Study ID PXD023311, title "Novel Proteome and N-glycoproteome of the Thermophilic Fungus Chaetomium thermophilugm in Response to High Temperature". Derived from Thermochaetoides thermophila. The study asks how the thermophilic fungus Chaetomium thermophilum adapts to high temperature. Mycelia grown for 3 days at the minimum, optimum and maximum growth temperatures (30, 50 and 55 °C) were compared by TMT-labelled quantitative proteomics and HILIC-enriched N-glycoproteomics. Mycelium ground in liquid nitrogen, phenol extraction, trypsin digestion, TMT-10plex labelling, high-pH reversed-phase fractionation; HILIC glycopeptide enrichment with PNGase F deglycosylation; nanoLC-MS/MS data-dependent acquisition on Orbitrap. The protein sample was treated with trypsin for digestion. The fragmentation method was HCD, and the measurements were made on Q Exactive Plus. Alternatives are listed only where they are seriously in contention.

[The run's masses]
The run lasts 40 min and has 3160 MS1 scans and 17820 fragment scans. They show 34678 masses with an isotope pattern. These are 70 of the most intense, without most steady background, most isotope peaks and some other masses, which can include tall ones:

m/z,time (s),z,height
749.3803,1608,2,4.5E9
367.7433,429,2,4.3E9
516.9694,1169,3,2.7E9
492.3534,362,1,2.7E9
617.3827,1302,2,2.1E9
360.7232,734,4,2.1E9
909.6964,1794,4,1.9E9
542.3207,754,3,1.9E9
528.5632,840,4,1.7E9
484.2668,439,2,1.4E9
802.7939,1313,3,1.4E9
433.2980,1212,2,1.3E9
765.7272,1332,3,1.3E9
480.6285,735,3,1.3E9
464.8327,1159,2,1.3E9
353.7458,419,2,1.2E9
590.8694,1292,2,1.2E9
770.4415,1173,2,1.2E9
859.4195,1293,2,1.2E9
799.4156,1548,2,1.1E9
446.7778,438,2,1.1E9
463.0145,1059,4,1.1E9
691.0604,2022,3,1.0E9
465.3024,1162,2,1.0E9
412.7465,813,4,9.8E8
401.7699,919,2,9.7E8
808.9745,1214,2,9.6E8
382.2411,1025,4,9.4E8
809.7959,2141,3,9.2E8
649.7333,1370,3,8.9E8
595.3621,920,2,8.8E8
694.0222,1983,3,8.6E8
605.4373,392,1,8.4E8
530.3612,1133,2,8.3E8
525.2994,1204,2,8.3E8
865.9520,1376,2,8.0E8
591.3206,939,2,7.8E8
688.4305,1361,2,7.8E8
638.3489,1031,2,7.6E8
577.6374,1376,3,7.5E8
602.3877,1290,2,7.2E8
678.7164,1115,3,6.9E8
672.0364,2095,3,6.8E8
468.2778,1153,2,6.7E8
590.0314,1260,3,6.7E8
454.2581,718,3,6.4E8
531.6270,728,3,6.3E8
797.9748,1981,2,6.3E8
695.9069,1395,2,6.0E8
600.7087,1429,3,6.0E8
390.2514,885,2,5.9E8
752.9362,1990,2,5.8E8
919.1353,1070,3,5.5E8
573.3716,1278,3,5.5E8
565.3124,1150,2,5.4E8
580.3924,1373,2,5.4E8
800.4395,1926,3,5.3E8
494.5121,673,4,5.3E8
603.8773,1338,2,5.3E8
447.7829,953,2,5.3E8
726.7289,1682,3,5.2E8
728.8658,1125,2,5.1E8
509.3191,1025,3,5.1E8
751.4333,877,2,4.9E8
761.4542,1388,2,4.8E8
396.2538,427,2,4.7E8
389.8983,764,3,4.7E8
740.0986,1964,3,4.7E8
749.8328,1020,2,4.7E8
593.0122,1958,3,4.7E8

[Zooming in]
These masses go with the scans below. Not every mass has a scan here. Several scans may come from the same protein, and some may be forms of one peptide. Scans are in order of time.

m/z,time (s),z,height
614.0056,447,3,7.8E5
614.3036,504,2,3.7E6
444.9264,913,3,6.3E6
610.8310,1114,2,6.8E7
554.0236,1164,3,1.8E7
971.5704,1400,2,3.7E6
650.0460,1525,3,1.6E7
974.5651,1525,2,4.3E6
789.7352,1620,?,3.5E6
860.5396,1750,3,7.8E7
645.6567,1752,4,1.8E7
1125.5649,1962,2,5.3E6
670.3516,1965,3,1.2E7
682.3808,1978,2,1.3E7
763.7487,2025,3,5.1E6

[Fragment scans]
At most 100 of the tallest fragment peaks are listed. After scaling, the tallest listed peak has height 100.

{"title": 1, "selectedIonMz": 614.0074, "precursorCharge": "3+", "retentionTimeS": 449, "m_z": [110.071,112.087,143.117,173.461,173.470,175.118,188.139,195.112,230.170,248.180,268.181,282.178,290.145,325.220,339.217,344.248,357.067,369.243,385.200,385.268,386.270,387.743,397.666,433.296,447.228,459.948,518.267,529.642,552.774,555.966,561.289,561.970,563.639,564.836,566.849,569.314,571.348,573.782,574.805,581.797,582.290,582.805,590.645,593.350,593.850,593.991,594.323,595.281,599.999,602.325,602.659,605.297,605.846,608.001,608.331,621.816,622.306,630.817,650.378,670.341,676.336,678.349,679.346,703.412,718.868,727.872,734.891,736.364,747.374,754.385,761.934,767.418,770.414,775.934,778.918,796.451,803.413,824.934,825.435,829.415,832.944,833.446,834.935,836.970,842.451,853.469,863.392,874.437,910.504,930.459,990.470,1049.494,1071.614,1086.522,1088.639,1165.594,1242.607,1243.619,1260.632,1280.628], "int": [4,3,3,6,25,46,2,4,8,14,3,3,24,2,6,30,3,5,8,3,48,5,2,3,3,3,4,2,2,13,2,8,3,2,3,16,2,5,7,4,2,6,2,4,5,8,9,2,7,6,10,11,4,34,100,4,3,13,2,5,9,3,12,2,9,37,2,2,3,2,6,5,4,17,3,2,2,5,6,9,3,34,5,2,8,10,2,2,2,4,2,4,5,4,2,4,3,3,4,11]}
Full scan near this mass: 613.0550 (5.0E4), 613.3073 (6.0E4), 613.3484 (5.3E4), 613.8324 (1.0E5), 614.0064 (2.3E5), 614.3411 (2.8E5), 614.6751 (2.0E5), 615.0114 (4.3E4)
Possible sequences:
1) (tmt)-RPPPPPAERPPEDR	99%
Protein: Uncharacterized protein (CTHT_0029570, G0S8E2, Chaetomium thermophilum)
Interpreted peaks: 608.331 p-NH3 3+; 386.270 b1; 175.118 y1; 727.872 y13 2+; 833.446 b13 2+; 608.001 p-H2O 3+; 290.145 y2; 775.934 b12 2+; 630.817 y11 2+; 679.346 y12 2+; 718.868 y13-H2O 2+; 385.200 y6 2+; 230.170 cleaved tag; 825.435 b13-NH3 2+ isotope; 339.217 b4 2+; 670.341 y12-H2O 2+; 387.743 b5 2+; 767.418 b12-NH3 2+; 573.782 y10-NH3 2+; 1071.614 b8; 824.934 b13-NH3 2+; 605.846 b9-NH3 2+; 1049.494 y9-NH3; 621.816 y11-H2O 2+; 195.112 PP internal; 1260.632 y11; 622.306 y11-NH3 2+; 282.178 b3-NH3 2+; 112.087 imm(R-NH3); 595.281 y5-H2O; 582.290 y10 2+

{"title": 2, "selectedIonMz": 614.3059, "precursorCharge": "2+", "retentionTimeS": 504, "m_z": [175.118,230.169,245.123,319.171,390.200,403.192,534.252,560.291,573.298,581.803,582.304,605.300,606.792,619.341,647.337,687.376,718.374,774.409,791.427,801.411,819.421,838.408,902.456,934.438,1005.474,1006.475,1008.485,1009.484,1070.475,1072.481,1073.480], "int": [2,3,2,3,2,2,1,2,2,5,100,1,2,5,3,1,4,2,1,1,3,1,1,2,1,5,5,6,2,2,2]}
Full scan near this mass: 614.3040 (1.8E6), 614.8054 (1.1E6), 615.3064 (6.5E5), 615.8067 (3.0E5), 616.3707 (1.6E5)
Possible sequences:
1) (tmt)-C(cam)SGIATM(ox)SR	90%
Protein: Nicotinate-nucleotide pyrophosphorylase [carboxylating] (CTHT_0014810, G0S1U1, Chaetomium thermophilum)
Interpreted peaks: 582.304 p-CH4SO 2+; 619.341 a4; 718.374 b5; 647.337 b4; 819.421 b6; 230.169 cleaved tag; 774.409 y8-CH4SO; 175.118 y1; 390.200 b1; 245.123 y2-NH3; 534.252 b3; 791.427 a6; 605.300 p-H2O 2+; 687.376 y7-CH4SO; 902.456 b7-CH4SO; 801.411 b6-H2O; 838.408 y8

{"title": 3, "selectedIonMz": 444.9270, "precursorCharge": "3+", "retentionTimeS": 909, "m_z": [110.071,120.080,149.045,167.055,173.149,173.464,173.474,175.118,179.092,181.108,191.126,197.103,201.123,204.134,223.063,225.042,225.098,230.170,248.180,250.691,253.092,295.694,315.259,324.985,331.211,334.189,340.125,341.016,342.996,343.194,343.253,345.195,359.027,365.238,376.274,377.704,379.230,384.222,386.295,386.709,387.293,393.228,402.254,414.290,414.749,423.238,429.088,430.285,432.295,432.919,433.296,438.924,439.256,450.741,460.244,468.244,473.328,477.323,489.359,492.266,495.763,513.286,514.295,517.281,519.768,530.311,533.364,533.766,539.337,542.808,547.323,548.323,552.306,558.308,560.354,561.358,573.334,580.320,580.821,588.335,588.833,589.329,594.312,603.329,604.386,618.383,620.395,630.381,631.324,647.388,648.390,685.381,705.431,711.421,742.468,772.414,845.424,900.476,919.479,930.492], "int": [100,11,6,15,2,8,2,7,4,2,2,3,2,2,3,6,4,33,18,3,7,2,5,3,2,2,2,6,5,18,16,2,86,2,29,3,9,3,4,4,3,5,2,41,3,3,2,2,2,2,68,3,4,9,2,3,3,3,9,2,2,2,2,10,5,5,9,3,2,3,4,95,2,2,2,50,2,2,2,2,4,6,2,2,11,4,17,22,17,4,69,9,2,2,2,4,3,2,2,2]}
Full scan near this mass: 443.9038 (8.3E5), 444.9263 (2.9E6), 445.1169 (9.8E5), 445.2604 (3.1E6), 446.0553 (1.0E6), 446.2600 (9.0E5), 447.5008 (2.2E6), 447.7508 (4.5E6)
Possible sequences:
1) (tmt)-LAFSHDGK(tmt)	99%
Protein: Uncharacterized protein (CTHT_0058290, G0SCS8, Chaetomium thermophilum)
Interpreted peaks: 110.071 imm(H); 548.323 y3; 648.390 b4; 433.296 y2; 561.358 b3; 414.290 b2; 230.170 cleaved tag; 376.274 y1; 630.381 b4-H2O; 343.194 y4 2+; 620.395 a4; 343.253 b1; 120.080 imm(F); 533.364 a3; 450.741 b6 2+; 685.381 y4; 253.092 HD internal; 315.259 a1; 530.311 y3-H2O; 393.228 b5 2+; 225.098 SH internal; 772.414 y5; 386.709 y5 2+; 386.295 a2; 439.256 p-H2O 3+ isotope; 197.103 SH-CO internal; 438.924 p-H2O 3+; 377.704 y5-H2O 2+; 384.222 b5-H2O 2+; 334.189 y4-H2O 2+; 900.476 b6; 460.244 y6 2+; 340.125 SHD internal; 919.479 y6; 495.763 y7 2+

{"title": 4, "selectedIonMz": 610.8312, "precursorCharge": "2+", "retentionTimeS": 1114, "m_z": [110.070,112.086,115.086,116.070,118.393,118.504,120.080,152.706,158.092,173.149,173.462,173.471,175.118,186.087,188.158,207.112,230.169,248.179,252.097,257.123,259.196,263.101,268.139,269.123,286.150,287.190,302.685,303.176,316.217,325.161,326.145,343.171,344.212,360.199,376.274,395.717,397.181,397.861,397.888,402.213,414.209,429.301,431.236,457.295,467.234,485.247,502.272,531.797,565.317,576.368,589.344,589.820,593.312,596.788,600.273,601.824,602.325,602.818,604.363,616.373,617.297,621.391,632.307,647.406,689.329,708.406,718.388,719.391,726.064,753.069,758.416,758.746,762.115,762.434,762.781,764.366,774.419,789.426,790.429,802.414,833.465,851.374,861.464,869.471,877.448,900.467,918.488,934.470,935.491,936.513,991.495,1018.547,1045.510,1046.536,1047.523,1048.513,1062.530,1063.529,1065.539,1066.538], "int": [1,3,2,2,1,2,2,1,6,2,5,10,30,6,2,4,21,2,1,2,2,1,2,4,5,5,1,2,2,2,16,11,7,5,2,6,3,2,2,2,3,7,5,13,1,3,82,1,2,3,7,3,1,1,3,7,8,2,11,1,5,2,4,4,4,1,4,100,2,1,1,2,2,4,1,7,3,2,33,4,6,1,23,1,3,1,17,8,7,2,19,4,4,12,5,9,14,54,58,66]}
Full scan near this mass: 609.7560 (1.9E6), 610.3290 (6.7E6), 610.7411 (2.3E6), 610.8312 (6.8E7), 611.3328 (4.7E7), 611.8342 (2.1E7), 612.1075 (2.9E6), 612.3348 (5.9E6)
Possible sequences:
1) (tmt)-GGLFDAAGQR	99%
Protein: Nicotinate-nucleotide pyrophosphorylase [carboxylating] (CTHT_0014810, G0S1U1, Chaetomium thermophilum)
Interpreted peaks: 719.391 b5; 502.272 y5; 790.429 b6; 175.118 y1; 861.464 b7; 230.169 cleaved tag; 918.488 b8; 457.295 b3; 1046.536 b9; 343.171 y3-NH3; 604.363 b4; 602.325 p-H2O 2+ isotope; 934.470 y9; 764.366 y7; 429.301 a3; 601.824 p-H2O 2+; 344.212 b2; 158.092 y1-NH3; 186.087 GQ internal; 833.465 a7; 286.150 y2-NH3; 617.297 y6; 431.236 y4; 287.190 b1; 360.199 y3; 762.434 a6; 1018.547 a9; 414.209 y4-NH3; 877.448 y8; 112.086 imm(R-NH3); 485.247 y5-NH3; 576.368 a4; 600.273 y6-NH3; 120.080 imm(F); 303.176 y2; 257.123 AGQ internal; 259.196 a1; 316.217 a2; 263.101 FD internal; 900.467 b8-H2O

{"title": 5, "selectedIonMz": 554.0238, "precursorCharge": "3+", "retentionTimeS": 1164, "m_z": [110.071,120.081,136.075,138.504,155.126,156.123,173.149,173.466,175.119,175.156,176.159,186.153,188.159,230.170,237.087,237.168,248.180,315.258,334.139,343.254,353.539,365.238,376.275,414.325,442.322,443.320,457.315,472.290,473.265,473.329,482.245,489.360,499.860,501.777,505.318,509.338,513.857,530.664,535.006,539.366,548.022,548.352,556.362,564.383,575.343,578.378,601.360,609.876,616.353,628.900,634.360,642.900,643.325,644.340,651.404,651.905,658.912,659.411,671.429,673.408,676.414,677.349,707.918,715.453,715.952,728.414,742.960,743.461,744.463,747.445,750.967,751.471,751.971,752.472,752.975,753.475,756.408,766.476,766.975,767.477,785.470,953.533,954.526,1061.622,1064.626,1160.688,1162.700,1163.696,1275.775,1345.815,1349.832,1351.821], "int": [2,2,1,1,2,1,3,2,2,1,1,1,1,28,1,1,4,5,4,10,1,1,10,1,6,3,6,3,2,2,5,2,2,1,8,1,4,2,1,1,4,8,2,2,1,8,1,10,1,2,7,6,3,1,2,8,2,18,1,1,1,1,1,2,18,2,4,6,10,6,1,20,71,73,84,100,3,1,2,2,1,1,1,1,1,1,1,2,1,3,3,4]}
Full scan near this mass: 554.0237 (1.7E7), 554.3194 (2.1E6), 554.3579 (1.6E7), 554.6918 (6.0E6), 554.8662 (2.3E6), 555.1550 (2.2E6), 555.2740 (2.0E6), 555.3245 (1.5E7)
Possible sequences:
1) (tmt)-LVNK(tmt)LEEK(tmt)	99%
Protein: Nicotinate-nucleotide pyrophosphorylase [carboxylating] (CTHT_0014810, G0S1U1, Chaetomium thermophilum)
Interpreted peaks: 230.170 cleaved tag; 659.411 y7 2+; 376.275 y1; 343.254 b1; 609.876 y6 2+; 578.378 b6 2+; 505.318 y2; 548.352 p-NH3 3+; 634.360 y3; 442.322 b2; 457.315 b4 2+; 747.445 y4; 642.900 b7 2+; 315.258 a1; 513.857 b5 2+; 548.022 p-H2O 3+; 556.362 b3; 601.360 y6-NH3 2+; 616.353 y3-H2O; 414.325 a2

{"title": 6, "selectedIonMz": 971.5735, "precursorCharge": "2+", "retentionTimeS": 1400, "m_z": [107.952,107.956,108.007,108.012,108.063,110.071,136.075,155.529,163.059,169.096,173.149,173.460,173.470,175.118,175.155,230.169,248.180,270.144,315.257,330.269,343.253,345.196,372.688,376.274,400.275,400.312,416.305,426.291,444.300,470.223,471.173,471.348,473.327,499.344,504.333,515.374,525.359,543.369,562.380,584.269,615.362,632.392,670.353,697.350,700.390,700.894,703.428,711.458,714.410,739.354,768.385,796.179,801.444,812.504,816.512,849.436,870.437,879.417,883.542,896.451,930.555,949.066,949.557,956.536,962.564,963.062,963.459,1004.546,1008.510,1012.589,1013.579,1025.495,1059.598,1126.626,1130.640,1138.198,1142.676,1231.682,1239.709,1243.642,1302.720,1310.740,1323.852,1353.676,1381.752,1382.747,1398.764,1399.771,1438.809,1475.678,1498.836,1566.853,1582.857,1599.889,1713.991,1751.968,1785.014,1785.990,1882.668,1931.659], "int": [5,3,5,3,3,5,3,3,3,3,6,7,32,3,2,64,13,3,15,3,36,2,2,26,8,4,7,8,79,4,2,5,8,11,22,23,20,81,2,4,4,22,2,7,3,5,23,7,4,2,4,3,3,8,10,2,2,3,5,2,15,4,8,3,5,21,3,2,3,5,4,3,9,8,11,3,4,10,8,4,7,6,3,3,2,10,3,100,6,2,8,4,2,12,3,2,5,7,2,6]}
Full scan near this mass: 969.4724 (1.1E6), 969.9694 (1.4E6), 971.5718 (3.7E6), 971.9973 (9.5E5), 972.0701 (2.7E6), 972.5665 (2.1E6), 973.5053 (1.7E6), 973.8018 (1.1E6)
Possible sequences:
1) (tmt)-LTVPATAENLAQQK(tmt)	99%
Protein: Beta-xylanase (CTHT_0039870, G0S8P5, Chaetomium thermophilum)
Interpreted peaks: 1399.771 y11; 543.369 b3; 444.300 b2; 230.169 cleaved tag; 343.253 b1; 376.274 y1; 515.374 a3; 703.428 y4; 504.333 y2; 632.392 y3; 963.062 p-NH3 2+; 525.359 b3-H2O; 315.257 a1; 930.555 y6; 1599.889 y13; 1130.640 y8; 1382.747 y11-NH3; 1231.682 y9; 816.512 y5; 1059.598 y7; 1498.836 y12; 1239.709 b10; 426.291 b2-H2O; 1126.626 b9; 812.504 b6; 711.458 b5; 416.305 a2; 1302.720 y10; 1310.740 b11; 1438.809 b12; 962.564 p-H2O 2+; 883.542 b7; 700.894 y11 2+ isotope; 1012.589 b8; 615.362 y3-NH3; 584.269 PATAEN internal; 1566.853 b13; 470.223 PATAE internal; 700.390 y11 2+; 169.096 PA internal; 270.144 PAT internal; 1582.857 y13-NH3; 1381.752 y11-H2O

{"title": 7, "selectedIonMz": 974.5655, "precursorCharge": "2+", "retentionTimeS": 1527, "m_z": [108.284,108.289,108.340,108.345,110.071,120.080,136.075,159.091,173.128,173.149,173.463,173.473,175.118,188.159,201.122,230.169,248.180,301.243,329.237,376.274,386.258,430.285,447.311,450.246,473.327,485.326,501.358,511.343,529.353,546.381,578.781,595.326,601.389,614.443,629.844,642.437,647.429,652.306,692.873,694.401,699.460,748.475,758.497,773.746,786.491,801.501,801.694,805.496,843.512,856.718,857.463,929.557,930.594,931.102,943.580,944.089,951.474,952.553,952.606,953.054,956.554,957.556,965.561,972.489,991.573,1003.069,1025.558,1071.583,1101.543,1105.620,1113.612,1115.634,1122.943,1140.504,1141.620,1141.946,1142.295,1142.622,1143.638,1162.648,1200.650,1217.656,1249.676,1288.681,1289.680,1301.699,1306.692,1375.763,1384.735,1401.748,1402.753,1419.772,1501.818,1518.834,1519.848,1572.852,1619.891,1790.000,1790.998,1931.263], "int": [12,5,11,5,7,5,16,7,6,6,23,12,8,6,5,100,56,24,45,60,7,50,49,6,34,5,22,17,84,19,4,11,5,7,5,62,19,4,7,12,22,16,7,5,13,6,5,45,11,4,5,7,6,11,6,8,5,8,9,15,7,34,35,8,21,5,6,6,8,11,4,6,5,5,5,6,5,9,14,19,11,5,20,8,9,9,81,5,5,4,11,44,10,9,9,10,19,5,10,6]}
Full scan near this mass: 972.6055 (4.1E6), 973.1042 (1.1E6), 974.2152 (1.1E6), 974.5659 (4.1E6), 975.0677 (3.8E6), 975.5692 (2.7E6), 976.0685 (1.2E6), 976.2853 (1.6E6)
Possible sequences:
1) (tmt)-VTVIGSGNWGTTVAK(tmt)	99%
Protein: Glycerol-3-phosphate dehydrogenase [NAD(+)] (CTHT_0056030, G0SC59, Chaetomium thermophilum)
Interpreted peaks: 230.169 cleaved tag; 529.353 b3; 1306.692 y11; 642.437 b4; 376.274 y1; 430.285 b2; 447.311 y2; 805.496 y6; 329.237 b1; 1419.772 y12; 965.561 p-H2O 2+; 957.556 b8; 301.243 a1; 699.460 b5; 501.358 a3; 991.573 y7; 1249.676 y10; 1619.891 y14; 1162.648 y9; 546.381 y3; 647.429 y4; 511.343 b3-H2O; 748.475 y5; 1143.638 b9; 786.491 b6; 1105.620 y8; 1200.650 b10; 843.512 b7; 1402.753 b12; 1572.852 b14; 1501.818 b13; 1519.848 y13 isotope; 1518.834 y13; 1301.699 b11; 1289.680 y11-H2O isotope; 1288.681 y11-H2O; 159.091 imm(W); 758.497 a6; 614.443 a4; 929.557 a8; 1115.634 a9; 173.128 TV-CO internal; 1384.735 b12-H2O; 201.122 TV internal

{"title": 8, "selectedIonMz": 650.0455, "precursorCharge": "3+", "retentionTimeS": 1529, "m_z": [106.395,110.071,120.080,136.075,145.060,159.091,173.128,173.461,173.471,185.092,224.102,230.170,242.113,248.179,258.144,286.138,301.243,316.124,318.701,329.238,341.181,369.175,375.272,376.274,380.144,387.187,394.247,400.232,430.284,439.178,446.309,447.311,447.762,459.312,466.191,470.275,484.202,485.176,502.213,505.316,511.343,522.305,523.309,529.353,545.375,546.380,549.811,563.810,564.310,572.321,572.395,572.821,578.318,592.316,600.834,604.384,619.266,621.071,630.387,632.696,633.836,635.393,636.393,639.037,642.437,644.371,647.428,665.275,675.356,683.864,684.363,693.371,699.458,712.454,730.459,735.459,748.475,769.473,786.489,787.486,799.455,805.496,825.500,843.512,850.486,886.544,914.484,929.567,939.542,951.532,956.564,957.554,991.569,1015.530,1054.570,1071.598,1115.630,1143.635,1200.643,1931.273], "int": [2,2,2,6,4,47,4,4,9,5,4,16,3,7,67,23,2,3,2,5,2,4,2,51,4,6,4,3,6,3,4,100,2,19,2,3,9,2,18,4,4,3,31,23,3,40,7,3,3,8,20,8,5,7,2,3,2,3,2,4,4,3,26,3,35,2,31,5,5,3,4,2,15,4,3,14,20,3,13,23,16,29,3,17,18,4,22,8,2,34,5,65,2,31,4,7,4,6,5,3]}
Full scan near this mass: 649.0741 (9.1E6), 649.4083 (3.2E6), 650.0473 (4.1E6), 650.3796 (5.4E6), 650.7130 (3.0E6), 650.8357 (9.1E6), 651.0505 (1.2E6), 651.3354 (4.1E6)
Same neutral mass as scan 7, at another charge and at about the same time. The peaks in common include scan 7's b10, y1, y2, y3, y4, y5, y6 and y7.
Possible sequences:
1) (tmt)-VTVIGSGNWGTTVAK(tmt)	99%
Protein: Glycerol-3-phosphate dehydrogenase [NAD(+)] (CTHT_0056030, G0SC59, Chaetomium thermophilum)
Interpreted peaks: 447.311 y2; 258.144 IGS internal; 957.554 b8; 376.274 y1; 159.091 imm(W); 546.380 y3; 642.437 b4; 647.428 y4; 805.496 y6; 529.353 b3; 787.486 y6-H2O; 748.475 y5; 843.512 b7; 230.170 cleaved tag; 699.458 b5; 786.489 b6; 572.821 y9-H2O 2+; 430.284 b2; 1143.635 b9; 329.238 b1; 1200.643 b10; 145.060 GS internal; 511.343 b3-H2O; 394.247 y6-H2O 2+; 1115.630 a9; 825.500 b7-H2O; 730.459 y5-H2O; 316.124 GSGN internal; 991.569 y7; 301.243 a1; 939.542 b8-H2O; 644.371 p-NH3 3+

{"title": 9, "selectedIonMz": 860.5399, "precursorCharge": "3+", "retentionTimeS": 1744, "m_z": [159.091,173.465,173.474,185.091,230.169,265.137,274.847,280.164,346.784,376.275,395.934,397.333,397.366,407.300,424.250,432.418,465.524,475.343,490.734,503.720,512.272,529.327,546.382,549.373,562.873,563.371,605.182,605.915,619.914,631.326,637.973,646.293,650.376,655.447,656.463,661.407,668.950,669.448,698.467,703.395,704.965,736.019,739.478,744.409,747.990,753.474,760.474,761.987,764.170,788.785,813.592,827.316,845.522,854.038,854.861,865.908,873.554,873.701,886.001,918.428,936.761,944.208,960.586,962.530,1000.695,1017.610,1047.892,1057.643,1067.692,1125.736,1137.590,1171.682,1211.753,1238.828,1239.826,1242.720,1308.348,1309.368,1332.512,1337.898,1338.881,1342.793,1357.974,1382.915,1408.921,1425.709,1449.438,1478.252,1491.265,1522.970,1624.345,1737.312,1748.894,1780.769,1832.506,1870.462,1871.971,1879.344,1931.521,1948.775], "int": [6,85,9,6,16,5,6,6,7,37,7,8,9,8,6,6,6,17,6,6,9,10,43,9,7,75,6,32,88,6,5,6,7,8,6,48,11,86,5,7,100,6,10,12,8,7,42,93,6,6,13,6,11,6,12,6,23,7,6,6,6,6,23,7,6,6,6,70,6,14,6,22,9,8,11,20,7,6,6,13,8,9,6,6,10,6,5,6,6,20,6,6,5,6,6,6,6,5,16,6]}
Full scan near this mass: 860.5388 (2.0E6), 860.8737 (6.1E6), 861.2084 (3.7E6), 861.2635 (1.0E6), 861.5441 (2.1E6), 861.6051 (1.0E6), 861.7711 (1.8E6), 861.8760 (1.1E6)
Possible sequences:
1) (tmt)-IK(tmt)LPTNIVANPSLVDAVK(tmt)	99%
Protein: Glycerol-3-phosphate dehydrogenase [NAD(+)] (CTHT_0056030, G0SC59, Chaetomium thermophilum)
Interpreted peaks: 704.965 b9 2+; 761.987 b10 2+; 619.914 b7 2+; 669.448 b8 2+; 563.371 b6 2+; 1057.643 y8; 661.407 y4; 546.382 y3; 760.474 y5; 376.275 y1; 960.586 y7; 873.554 y6; 1171.682 y9; 1242.720 y10; 1522.970 b10; 475.343 y2; 230.169 cleaved tag; 1125.736 b6; 813.592 b3; 1337.898 b8; 854.861 p-NH3 3+; 845.522 b12-NH3 2+; 1239.826 b7 isotope; 529.327 y8 2+; 1408.921 b9; 512.272 PSLVD internal; 407.300 b3 2+; 1238.828 b7; 753.474 b10-NH3 2+; 185.091 PS internal; 1017.610 b15 2+; 854.038 b12 2+

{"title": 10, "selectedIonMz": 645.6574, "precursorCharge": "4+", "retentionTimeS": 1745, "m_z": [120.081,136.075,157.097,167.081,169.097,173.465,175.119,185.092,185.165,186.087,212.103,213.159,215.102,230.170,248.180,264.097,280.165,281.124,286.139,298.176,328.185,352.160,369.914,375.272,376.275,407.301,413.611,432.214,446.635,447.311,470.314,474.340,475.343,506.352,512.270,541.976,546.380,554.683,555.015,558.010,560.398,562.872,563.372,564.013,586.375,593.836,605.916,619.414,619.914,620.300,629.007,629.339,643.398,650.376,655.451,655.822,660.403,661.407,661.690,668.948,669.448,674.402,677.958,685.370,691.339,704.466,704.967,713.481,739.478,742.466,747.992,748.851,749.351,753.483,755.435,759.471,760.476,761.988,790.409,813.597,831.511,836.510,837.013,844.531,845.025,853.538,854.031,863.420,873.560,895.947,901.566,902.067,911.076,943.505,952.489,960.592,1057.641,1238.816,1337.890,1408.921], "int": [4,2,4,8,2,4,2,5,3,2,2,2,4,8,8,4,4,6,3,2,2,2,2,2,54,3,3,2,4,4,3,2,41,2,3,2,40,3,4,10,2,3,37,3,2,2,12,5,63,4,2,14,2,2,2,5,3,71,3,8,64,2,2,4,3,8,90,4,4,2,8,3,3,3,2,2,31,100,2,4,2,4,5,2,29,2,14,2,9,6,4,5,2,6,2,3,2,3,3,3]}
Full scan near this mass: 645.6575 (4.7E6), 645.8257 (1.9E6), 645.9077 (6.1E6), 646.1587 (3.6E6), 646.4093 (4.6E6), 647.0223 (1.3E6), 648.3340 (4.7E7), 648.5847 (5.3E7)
Same neutral mass as scan 9, in a different charge state and at about the same time. Shared peaks include that scan's y1, y2, y3, y4, y5, y6, y7 and y8.
Possible sequences:
1) (tmt)-IK(tmt)LPTNIVANPSLVDAVK(tmt)	99%
Protein: Glycerol-3-phosphate dehydrogenase [NAD(+)] (CTHT_0056030, G0SC59, Chaetomium thermophilum)
Interpreted peaks: 761.988 b10 2+; 704.967 b9 2+; 661.407 y4; 669.448 b8 2+; 619.914 b7 2+; 376.275 y1; 475.343 y2; 546.380 y3; 563.372 b6 2+; 760.476 y5; 845.025 b12-H2O 2+; 854.031 b12 2+; 873.560 y6; 167.081 PS-H2O internal; 230.170 cleaved tag; 902.067 b13-NH3 2+; 185.092 PS internal; 447.311 b4-NH3 2+; 215.102 VD internal; 157.097 PS-CO internal; 901.566 b13-H2O 2+; 280.165 PSL-H2O internal; 813.597 b3; 512.270 PSLVD internal; 1238.816 b7; 286.139 VDA internal; 1337.890 b8; 1408.921 b9; 407.301 b3 2+; 185.165 IV-CO internal; 960.592 y7; 212.103 NP internal; 643.398 y4-H2O; 506.352 b5 2+; 742.466 y5-H2O; 298.176 PSL internal; 186.087 AN internal; 328.185 LVD internal; 1057.641 y8; 213.159 IV internal

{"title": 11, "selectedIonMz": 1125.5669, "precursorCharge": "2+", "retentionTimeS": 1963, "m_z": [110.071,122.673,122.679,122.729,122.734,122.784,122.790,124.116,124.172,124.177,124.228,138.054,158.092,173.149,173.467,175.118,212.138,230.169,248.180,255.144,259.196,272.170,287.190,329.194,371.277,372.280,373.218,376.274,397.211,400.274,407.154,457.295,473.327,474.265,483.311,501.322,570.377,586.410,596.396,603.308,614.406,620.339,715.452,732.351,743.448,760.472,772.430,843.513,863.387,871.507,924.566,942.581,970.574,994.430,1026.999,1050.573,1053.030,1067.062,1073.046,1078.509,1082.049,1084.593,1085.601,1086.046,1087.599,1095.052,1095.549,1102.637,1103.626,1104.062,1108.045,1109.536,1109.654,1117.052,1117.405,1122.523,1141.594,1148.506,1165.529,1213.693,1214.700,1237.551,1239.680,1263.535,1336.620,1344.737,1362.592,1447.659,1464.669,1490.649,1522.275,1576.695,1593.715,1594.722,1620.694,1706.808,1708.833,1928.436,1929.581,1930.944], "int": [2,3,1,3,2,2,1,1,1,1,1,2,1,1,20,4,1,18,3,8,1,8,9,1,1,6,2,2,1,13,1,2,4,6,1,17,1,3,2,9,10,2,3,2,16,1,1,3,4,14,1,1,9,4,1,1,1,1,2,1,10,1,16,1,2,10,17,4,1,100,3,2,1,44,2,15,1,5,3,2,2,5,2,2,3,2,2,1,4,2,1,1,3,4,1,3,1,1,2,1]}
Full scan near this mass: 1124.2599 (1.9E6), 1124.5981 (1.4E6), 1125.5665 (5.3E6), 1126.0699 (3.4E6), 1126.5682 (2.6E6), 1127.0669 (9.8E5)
Possible sequences: not identified

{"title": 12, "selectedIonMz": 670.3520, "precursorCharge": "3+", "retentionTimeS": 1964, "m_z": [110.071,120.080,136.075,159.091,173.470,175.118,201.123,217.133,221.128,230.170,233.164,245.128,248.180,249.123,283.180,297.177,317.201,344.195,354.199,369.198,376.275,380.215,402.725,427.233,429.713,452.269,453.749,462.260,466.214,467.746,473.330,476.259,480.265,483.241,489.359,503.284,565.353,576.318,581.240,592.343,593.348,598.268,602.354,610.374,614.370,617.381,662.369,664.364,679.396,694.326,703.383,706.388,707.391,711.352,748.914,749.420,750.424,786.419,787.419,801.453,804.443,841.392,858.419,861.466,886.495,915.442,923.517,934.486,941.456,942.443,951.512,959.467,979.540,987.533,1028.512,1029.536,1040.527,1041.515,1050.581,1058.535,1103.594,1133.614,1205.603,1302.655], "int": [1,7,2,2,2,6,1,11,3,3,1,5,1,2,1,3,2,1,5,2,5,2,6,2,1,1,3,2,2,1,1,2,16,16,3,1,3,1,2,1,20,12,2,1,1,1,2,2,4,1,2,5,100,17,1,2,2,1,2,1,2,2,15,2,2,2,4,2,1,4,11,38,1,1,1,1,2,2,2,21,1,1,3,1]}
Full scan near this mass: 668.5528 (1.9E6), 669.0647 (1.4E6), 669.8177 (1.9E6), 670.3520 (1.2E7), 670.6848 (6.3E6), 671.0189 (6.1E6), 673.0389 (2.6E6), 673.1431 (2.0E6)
Possible sequences:
1) (tmt)-SYINPFVTFLDNGHR	99%
Protein: Protein transport protein SEC24 (CTHT_0048450, G0SB06, Chaetomium thermophilum)
Interpreted peaks: 707.391 b4; 959.467 y8; 1058.535 y9; 593.348 b3; 711.352 y6; 480.265 b2; 483.241 y4; 858.419 y7; 598.268 y5; 951.512 b6; 217.133 PF-CO internal; 120.080 imm(F); 175.118 y1; 245.128 PF internal; 679.396 a4; 923.517 a6; 942.443 y8-NH3; 230.170 cleaved tag; 221.128 TF-CO internal; 565.353 a3; 1205.603 y10; 466.214 y4-NH3; 136.075 imm(Y); 787.419 b5-NH3; 804.443 b5; 1041.515 y9-NH3; 317.201 b1; 1050.581 b7; 581.240 y5-NH3; 934.486 b6-NH3; 1040.527 y9-H2O; 369.198 y3; 249.123 TF internal; 841.392 y7-NH3; 452.269 a2; 941.456 y8-H2O; 110.071 imm(H); 201.123 VT internal; 344.195 PFV internal; 1302.655 y11; 1133.614 b8-H2O; 694.326 y6-NH3; 429.713 y7 2+

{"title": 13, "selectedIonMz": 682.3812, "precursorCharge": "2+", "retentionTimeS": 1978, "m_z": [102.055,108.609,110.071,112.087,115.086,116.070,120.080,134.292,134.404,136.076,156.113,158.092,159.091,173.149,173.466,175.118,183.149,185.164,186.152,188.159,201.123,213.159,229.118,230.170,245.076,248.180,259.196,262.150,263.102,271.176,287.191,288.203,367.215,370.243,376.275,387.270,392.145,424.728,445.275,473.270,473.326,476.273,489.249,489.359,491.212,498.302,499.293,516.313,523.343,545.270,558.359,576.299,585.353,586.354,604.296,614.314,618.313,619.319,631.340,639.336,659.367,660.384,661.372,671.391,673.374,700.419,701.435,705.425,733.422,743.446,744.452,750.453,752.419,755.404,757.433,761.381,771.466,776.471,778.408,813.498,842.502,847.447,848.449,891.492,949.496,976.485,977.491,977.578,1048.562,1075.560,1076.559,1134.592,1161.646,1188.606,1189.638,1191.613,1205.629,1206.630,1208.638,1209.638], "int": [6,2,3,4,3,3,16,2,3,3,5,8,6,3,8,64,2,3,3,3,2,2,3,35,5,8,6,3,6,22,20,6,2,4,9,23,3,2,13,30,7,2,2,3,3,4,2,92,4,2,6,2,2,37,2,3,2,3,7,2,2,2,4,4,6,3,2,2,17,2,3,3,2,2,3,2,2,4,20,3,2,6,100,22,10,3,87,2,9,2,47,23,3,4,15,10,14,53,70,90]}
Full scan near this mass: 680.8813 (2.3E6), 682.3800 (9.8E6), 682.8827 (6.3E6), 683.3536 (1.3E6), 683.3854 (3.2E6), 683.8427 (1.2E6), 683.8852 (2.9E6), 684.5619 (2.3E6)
Possible sequences:
1) (tmt)-GWIFDEVIR	99%
Protein: Selenoprotein O (CTHT_0006020, G0RYA7, Chaetomium thermophilum)
Interpreted peaks: 848.449 b5; 516.313 y4; 977.491 b6; 175.118 y1; 1076.559 b7; 586.354 b3; 230.170 cleaved tag; 473.270 b2; 387.270 y3; 891.492 y7; 271.176 y2-NH3; 778.408 y6; 287.191 b1; 733.422 b4; 120.080 imm(F); 1189.638 b8; 445.275 a2; 949.496 a6; 1048.562 a7; 158.092 y1-NH3; 631.340 y5; 263.102 FD internal; 288.203 y2; 558.359 a3; 673.374 p-H2O 2+; 159.091 imm(W); 259.196 a1; 102.055 imm(E); 245.076 DE internal; 370.243 y3-NH3; 498.302 y4-H2O; 112.087 imm(R-NH3); 392.145 FDE internal; 229.118 EV internal; 185.164 VI-CO internal; 1161.646 a8; 491.212 FDEV internal; 614.314 y5-NH3; 213.159 VI internal; 705.425 a4; 201.123 EV-CO internal; 761.381 y6-NH3

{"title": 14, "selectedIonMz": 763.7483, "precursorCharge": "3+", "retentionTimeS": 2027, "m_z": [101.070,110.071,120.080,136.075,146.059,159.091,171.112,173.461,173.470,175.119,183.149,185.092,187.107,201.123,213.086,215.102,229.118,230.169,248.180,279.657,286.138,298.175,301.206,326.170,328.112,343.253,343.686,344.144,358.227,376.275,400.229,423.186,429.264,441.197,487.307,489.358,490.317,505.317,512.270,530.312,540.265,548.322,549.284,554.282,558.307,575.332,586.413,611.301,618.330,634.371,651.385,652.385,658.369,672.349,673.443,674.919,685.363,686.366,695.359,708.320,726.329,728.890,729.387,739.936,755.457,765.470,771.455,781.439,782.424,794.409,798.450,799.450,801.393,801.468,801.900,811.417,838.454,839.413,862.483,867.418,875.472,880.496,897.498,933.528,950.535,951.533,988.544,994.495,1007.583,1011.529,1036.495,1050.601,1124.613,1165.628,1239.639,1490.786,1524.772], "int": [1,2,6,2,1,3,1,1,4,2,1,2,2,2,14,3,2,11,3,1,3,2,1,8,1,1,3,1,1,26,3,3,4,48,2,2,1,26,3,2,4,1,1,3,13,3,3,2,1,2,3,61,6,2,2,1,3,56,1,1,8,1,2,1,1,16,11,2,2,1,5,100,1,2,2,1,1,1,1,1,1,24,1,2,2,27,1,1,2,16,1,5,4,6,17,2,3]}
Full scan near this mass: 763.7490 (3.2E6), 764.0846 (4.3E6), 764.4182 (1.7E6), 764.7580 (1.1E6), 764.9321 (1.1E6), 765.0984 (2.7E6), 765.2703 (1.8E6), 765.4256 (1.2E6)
Possible sequences:
1) (tmt)-AGAEQLPDLDVADIFEK(tmt)	99%
Protein: Uncharacterized protein (CTHT_0029570, G0S8E2, Chaetomium thermophilum)
Interpreted peaks: 799.450 b6; 652.385 y3; 686.366 b5; 441.197 PDLD internal; 951.533 y6; 505.317 y2; 376.275 y1; 880.496 y5; 1239.639 b10; 765.470 y4; 1011.529 b8; 213.086 PD internal; 558.307 b4; 771.455 a6; 230.169 cleaved tag; 326.170 LPD internal; 1165.628 y8; 120.080 imm(F); 658.369 a5; 1050.601 y7; 1124.613 b9; 429.264 b3; 540.265 PDLDV internal; 286.138 DVA internal; 1524.772 b13; 215.102 DV internal; 611.301 PDLDVA internal; 229.118 DL internal; 487.307 y2-H2O; 187.107 DV-CO internal; 201.123 DL-CO internal; 781.439 b6-H2O; 782.424 b6-NH3; 185.092 PD-CO internal; 933.528 y6-H2O; 1490.786 y11; 634.371 y3-H2O; 530.312 a4; 301.206 b1; 171.112 VA internal; 358.227 b2; 862.483 y5-H2O; 101.070 imm(Q); 994.495 b8-NH3; 344.144 DLD internal

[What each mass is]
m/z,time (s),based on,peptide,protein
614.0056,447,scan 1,(tmt)-RPPPPPAERPPEDR,Uncharacterized protein (G0S8E2)
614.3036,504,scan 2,(tmt)-C(cam)SGIATM(ox)SR,Nicotinate-nucleotide pyrophosphorylase [carboxylating] (G0S1U1)
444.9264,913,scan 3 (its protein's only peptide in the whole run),(tmt)-LAFSHDGK(tmt),Uncharacterized protein (G0SCS8) (rests on one peptide)
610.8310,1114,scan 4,(tmt)-GGLFDAAGQR,Nicotinate-nucleotide pyrophosphorylase [carboxylating] (G0S1U1)
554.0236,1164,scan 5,(tmt)-LVNK(tmt)LEEK(tmt),Nicotinate-nucleotide pyrophosphorylase [carboxylating] (G0S1U1)
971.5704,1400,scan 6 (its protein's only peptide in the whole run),(tmt)-LTVPATAENLAQQK(tmt),Beta-xylanase (G0S8P5) (rests on one peptide)
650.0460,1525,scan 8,(tmt)-VTVIGSGNWGTTVAK(tmt),Glycerol-3-phosphate dehydrogenase [NAD(+)] (G0SC59)
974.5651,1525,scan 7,(tmt)-VTVIGSGNWGTTVAK(tmt),Glycerol-3-phosphate dehydrogenase [NAD(+)] (G0SC59)
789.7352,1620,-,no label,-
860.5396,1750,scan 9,(tmt)-IK(tmt)LPTNIVANPSLVDAVK(tmt),Glycerol-3-phosphate dehydrogenase [NAD(+)] (G0SC59)
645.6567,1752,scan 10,(tmt)-IK(tmt)LPTNIVANPSLVDAVK(tmt),Glycerol-3-phosphate dehydrogenase [NAD(+)] (G0SC59)
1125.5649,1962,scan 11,no label,-
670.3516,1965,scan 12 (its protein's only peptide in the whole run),(tmt)-SYINPFVTFLDNGHR,Protein transport protein SEC24 (G0SB06) (rests on one peptide)
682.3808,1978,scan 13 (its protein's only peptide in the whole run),(tmt)-GWIFDEVIR,Selenoprotein O (G0RYA7) (rests on one peptide)
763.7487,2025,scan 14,(tmt)-AGAEQLPDLDVADIFEK(tmt),Uncharacterized protein (G0S8E2)

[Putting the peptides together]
- Scans 1 and 14: 2 peptides of Uncharacterized protein (CTHT_0029570, G0S8E2, Chaetomium thermophilum). These scans cover residues 209-225 and 805-818 of its 950 residues.
- Scans 2, 4 and 5: 3 peptides of Nicotinate-nucleotide pyrophosphorylase [carboxylating] (CTHT_0014810, G0S1U1, Chaetomium thermophilum). These scans cover residues 163-170, 257-266 and 1006-1014 of its 1194 residues.
- Scans 7, 8, 9 and 10: 2 peptides of Glycerol-3-phosphate dehydrogenase [NAD(+)] (CTHT_0056030, G0SC59, Chaetomium thermophilum). These scans cover residues 10-24 and 87-104 of its 408 residues.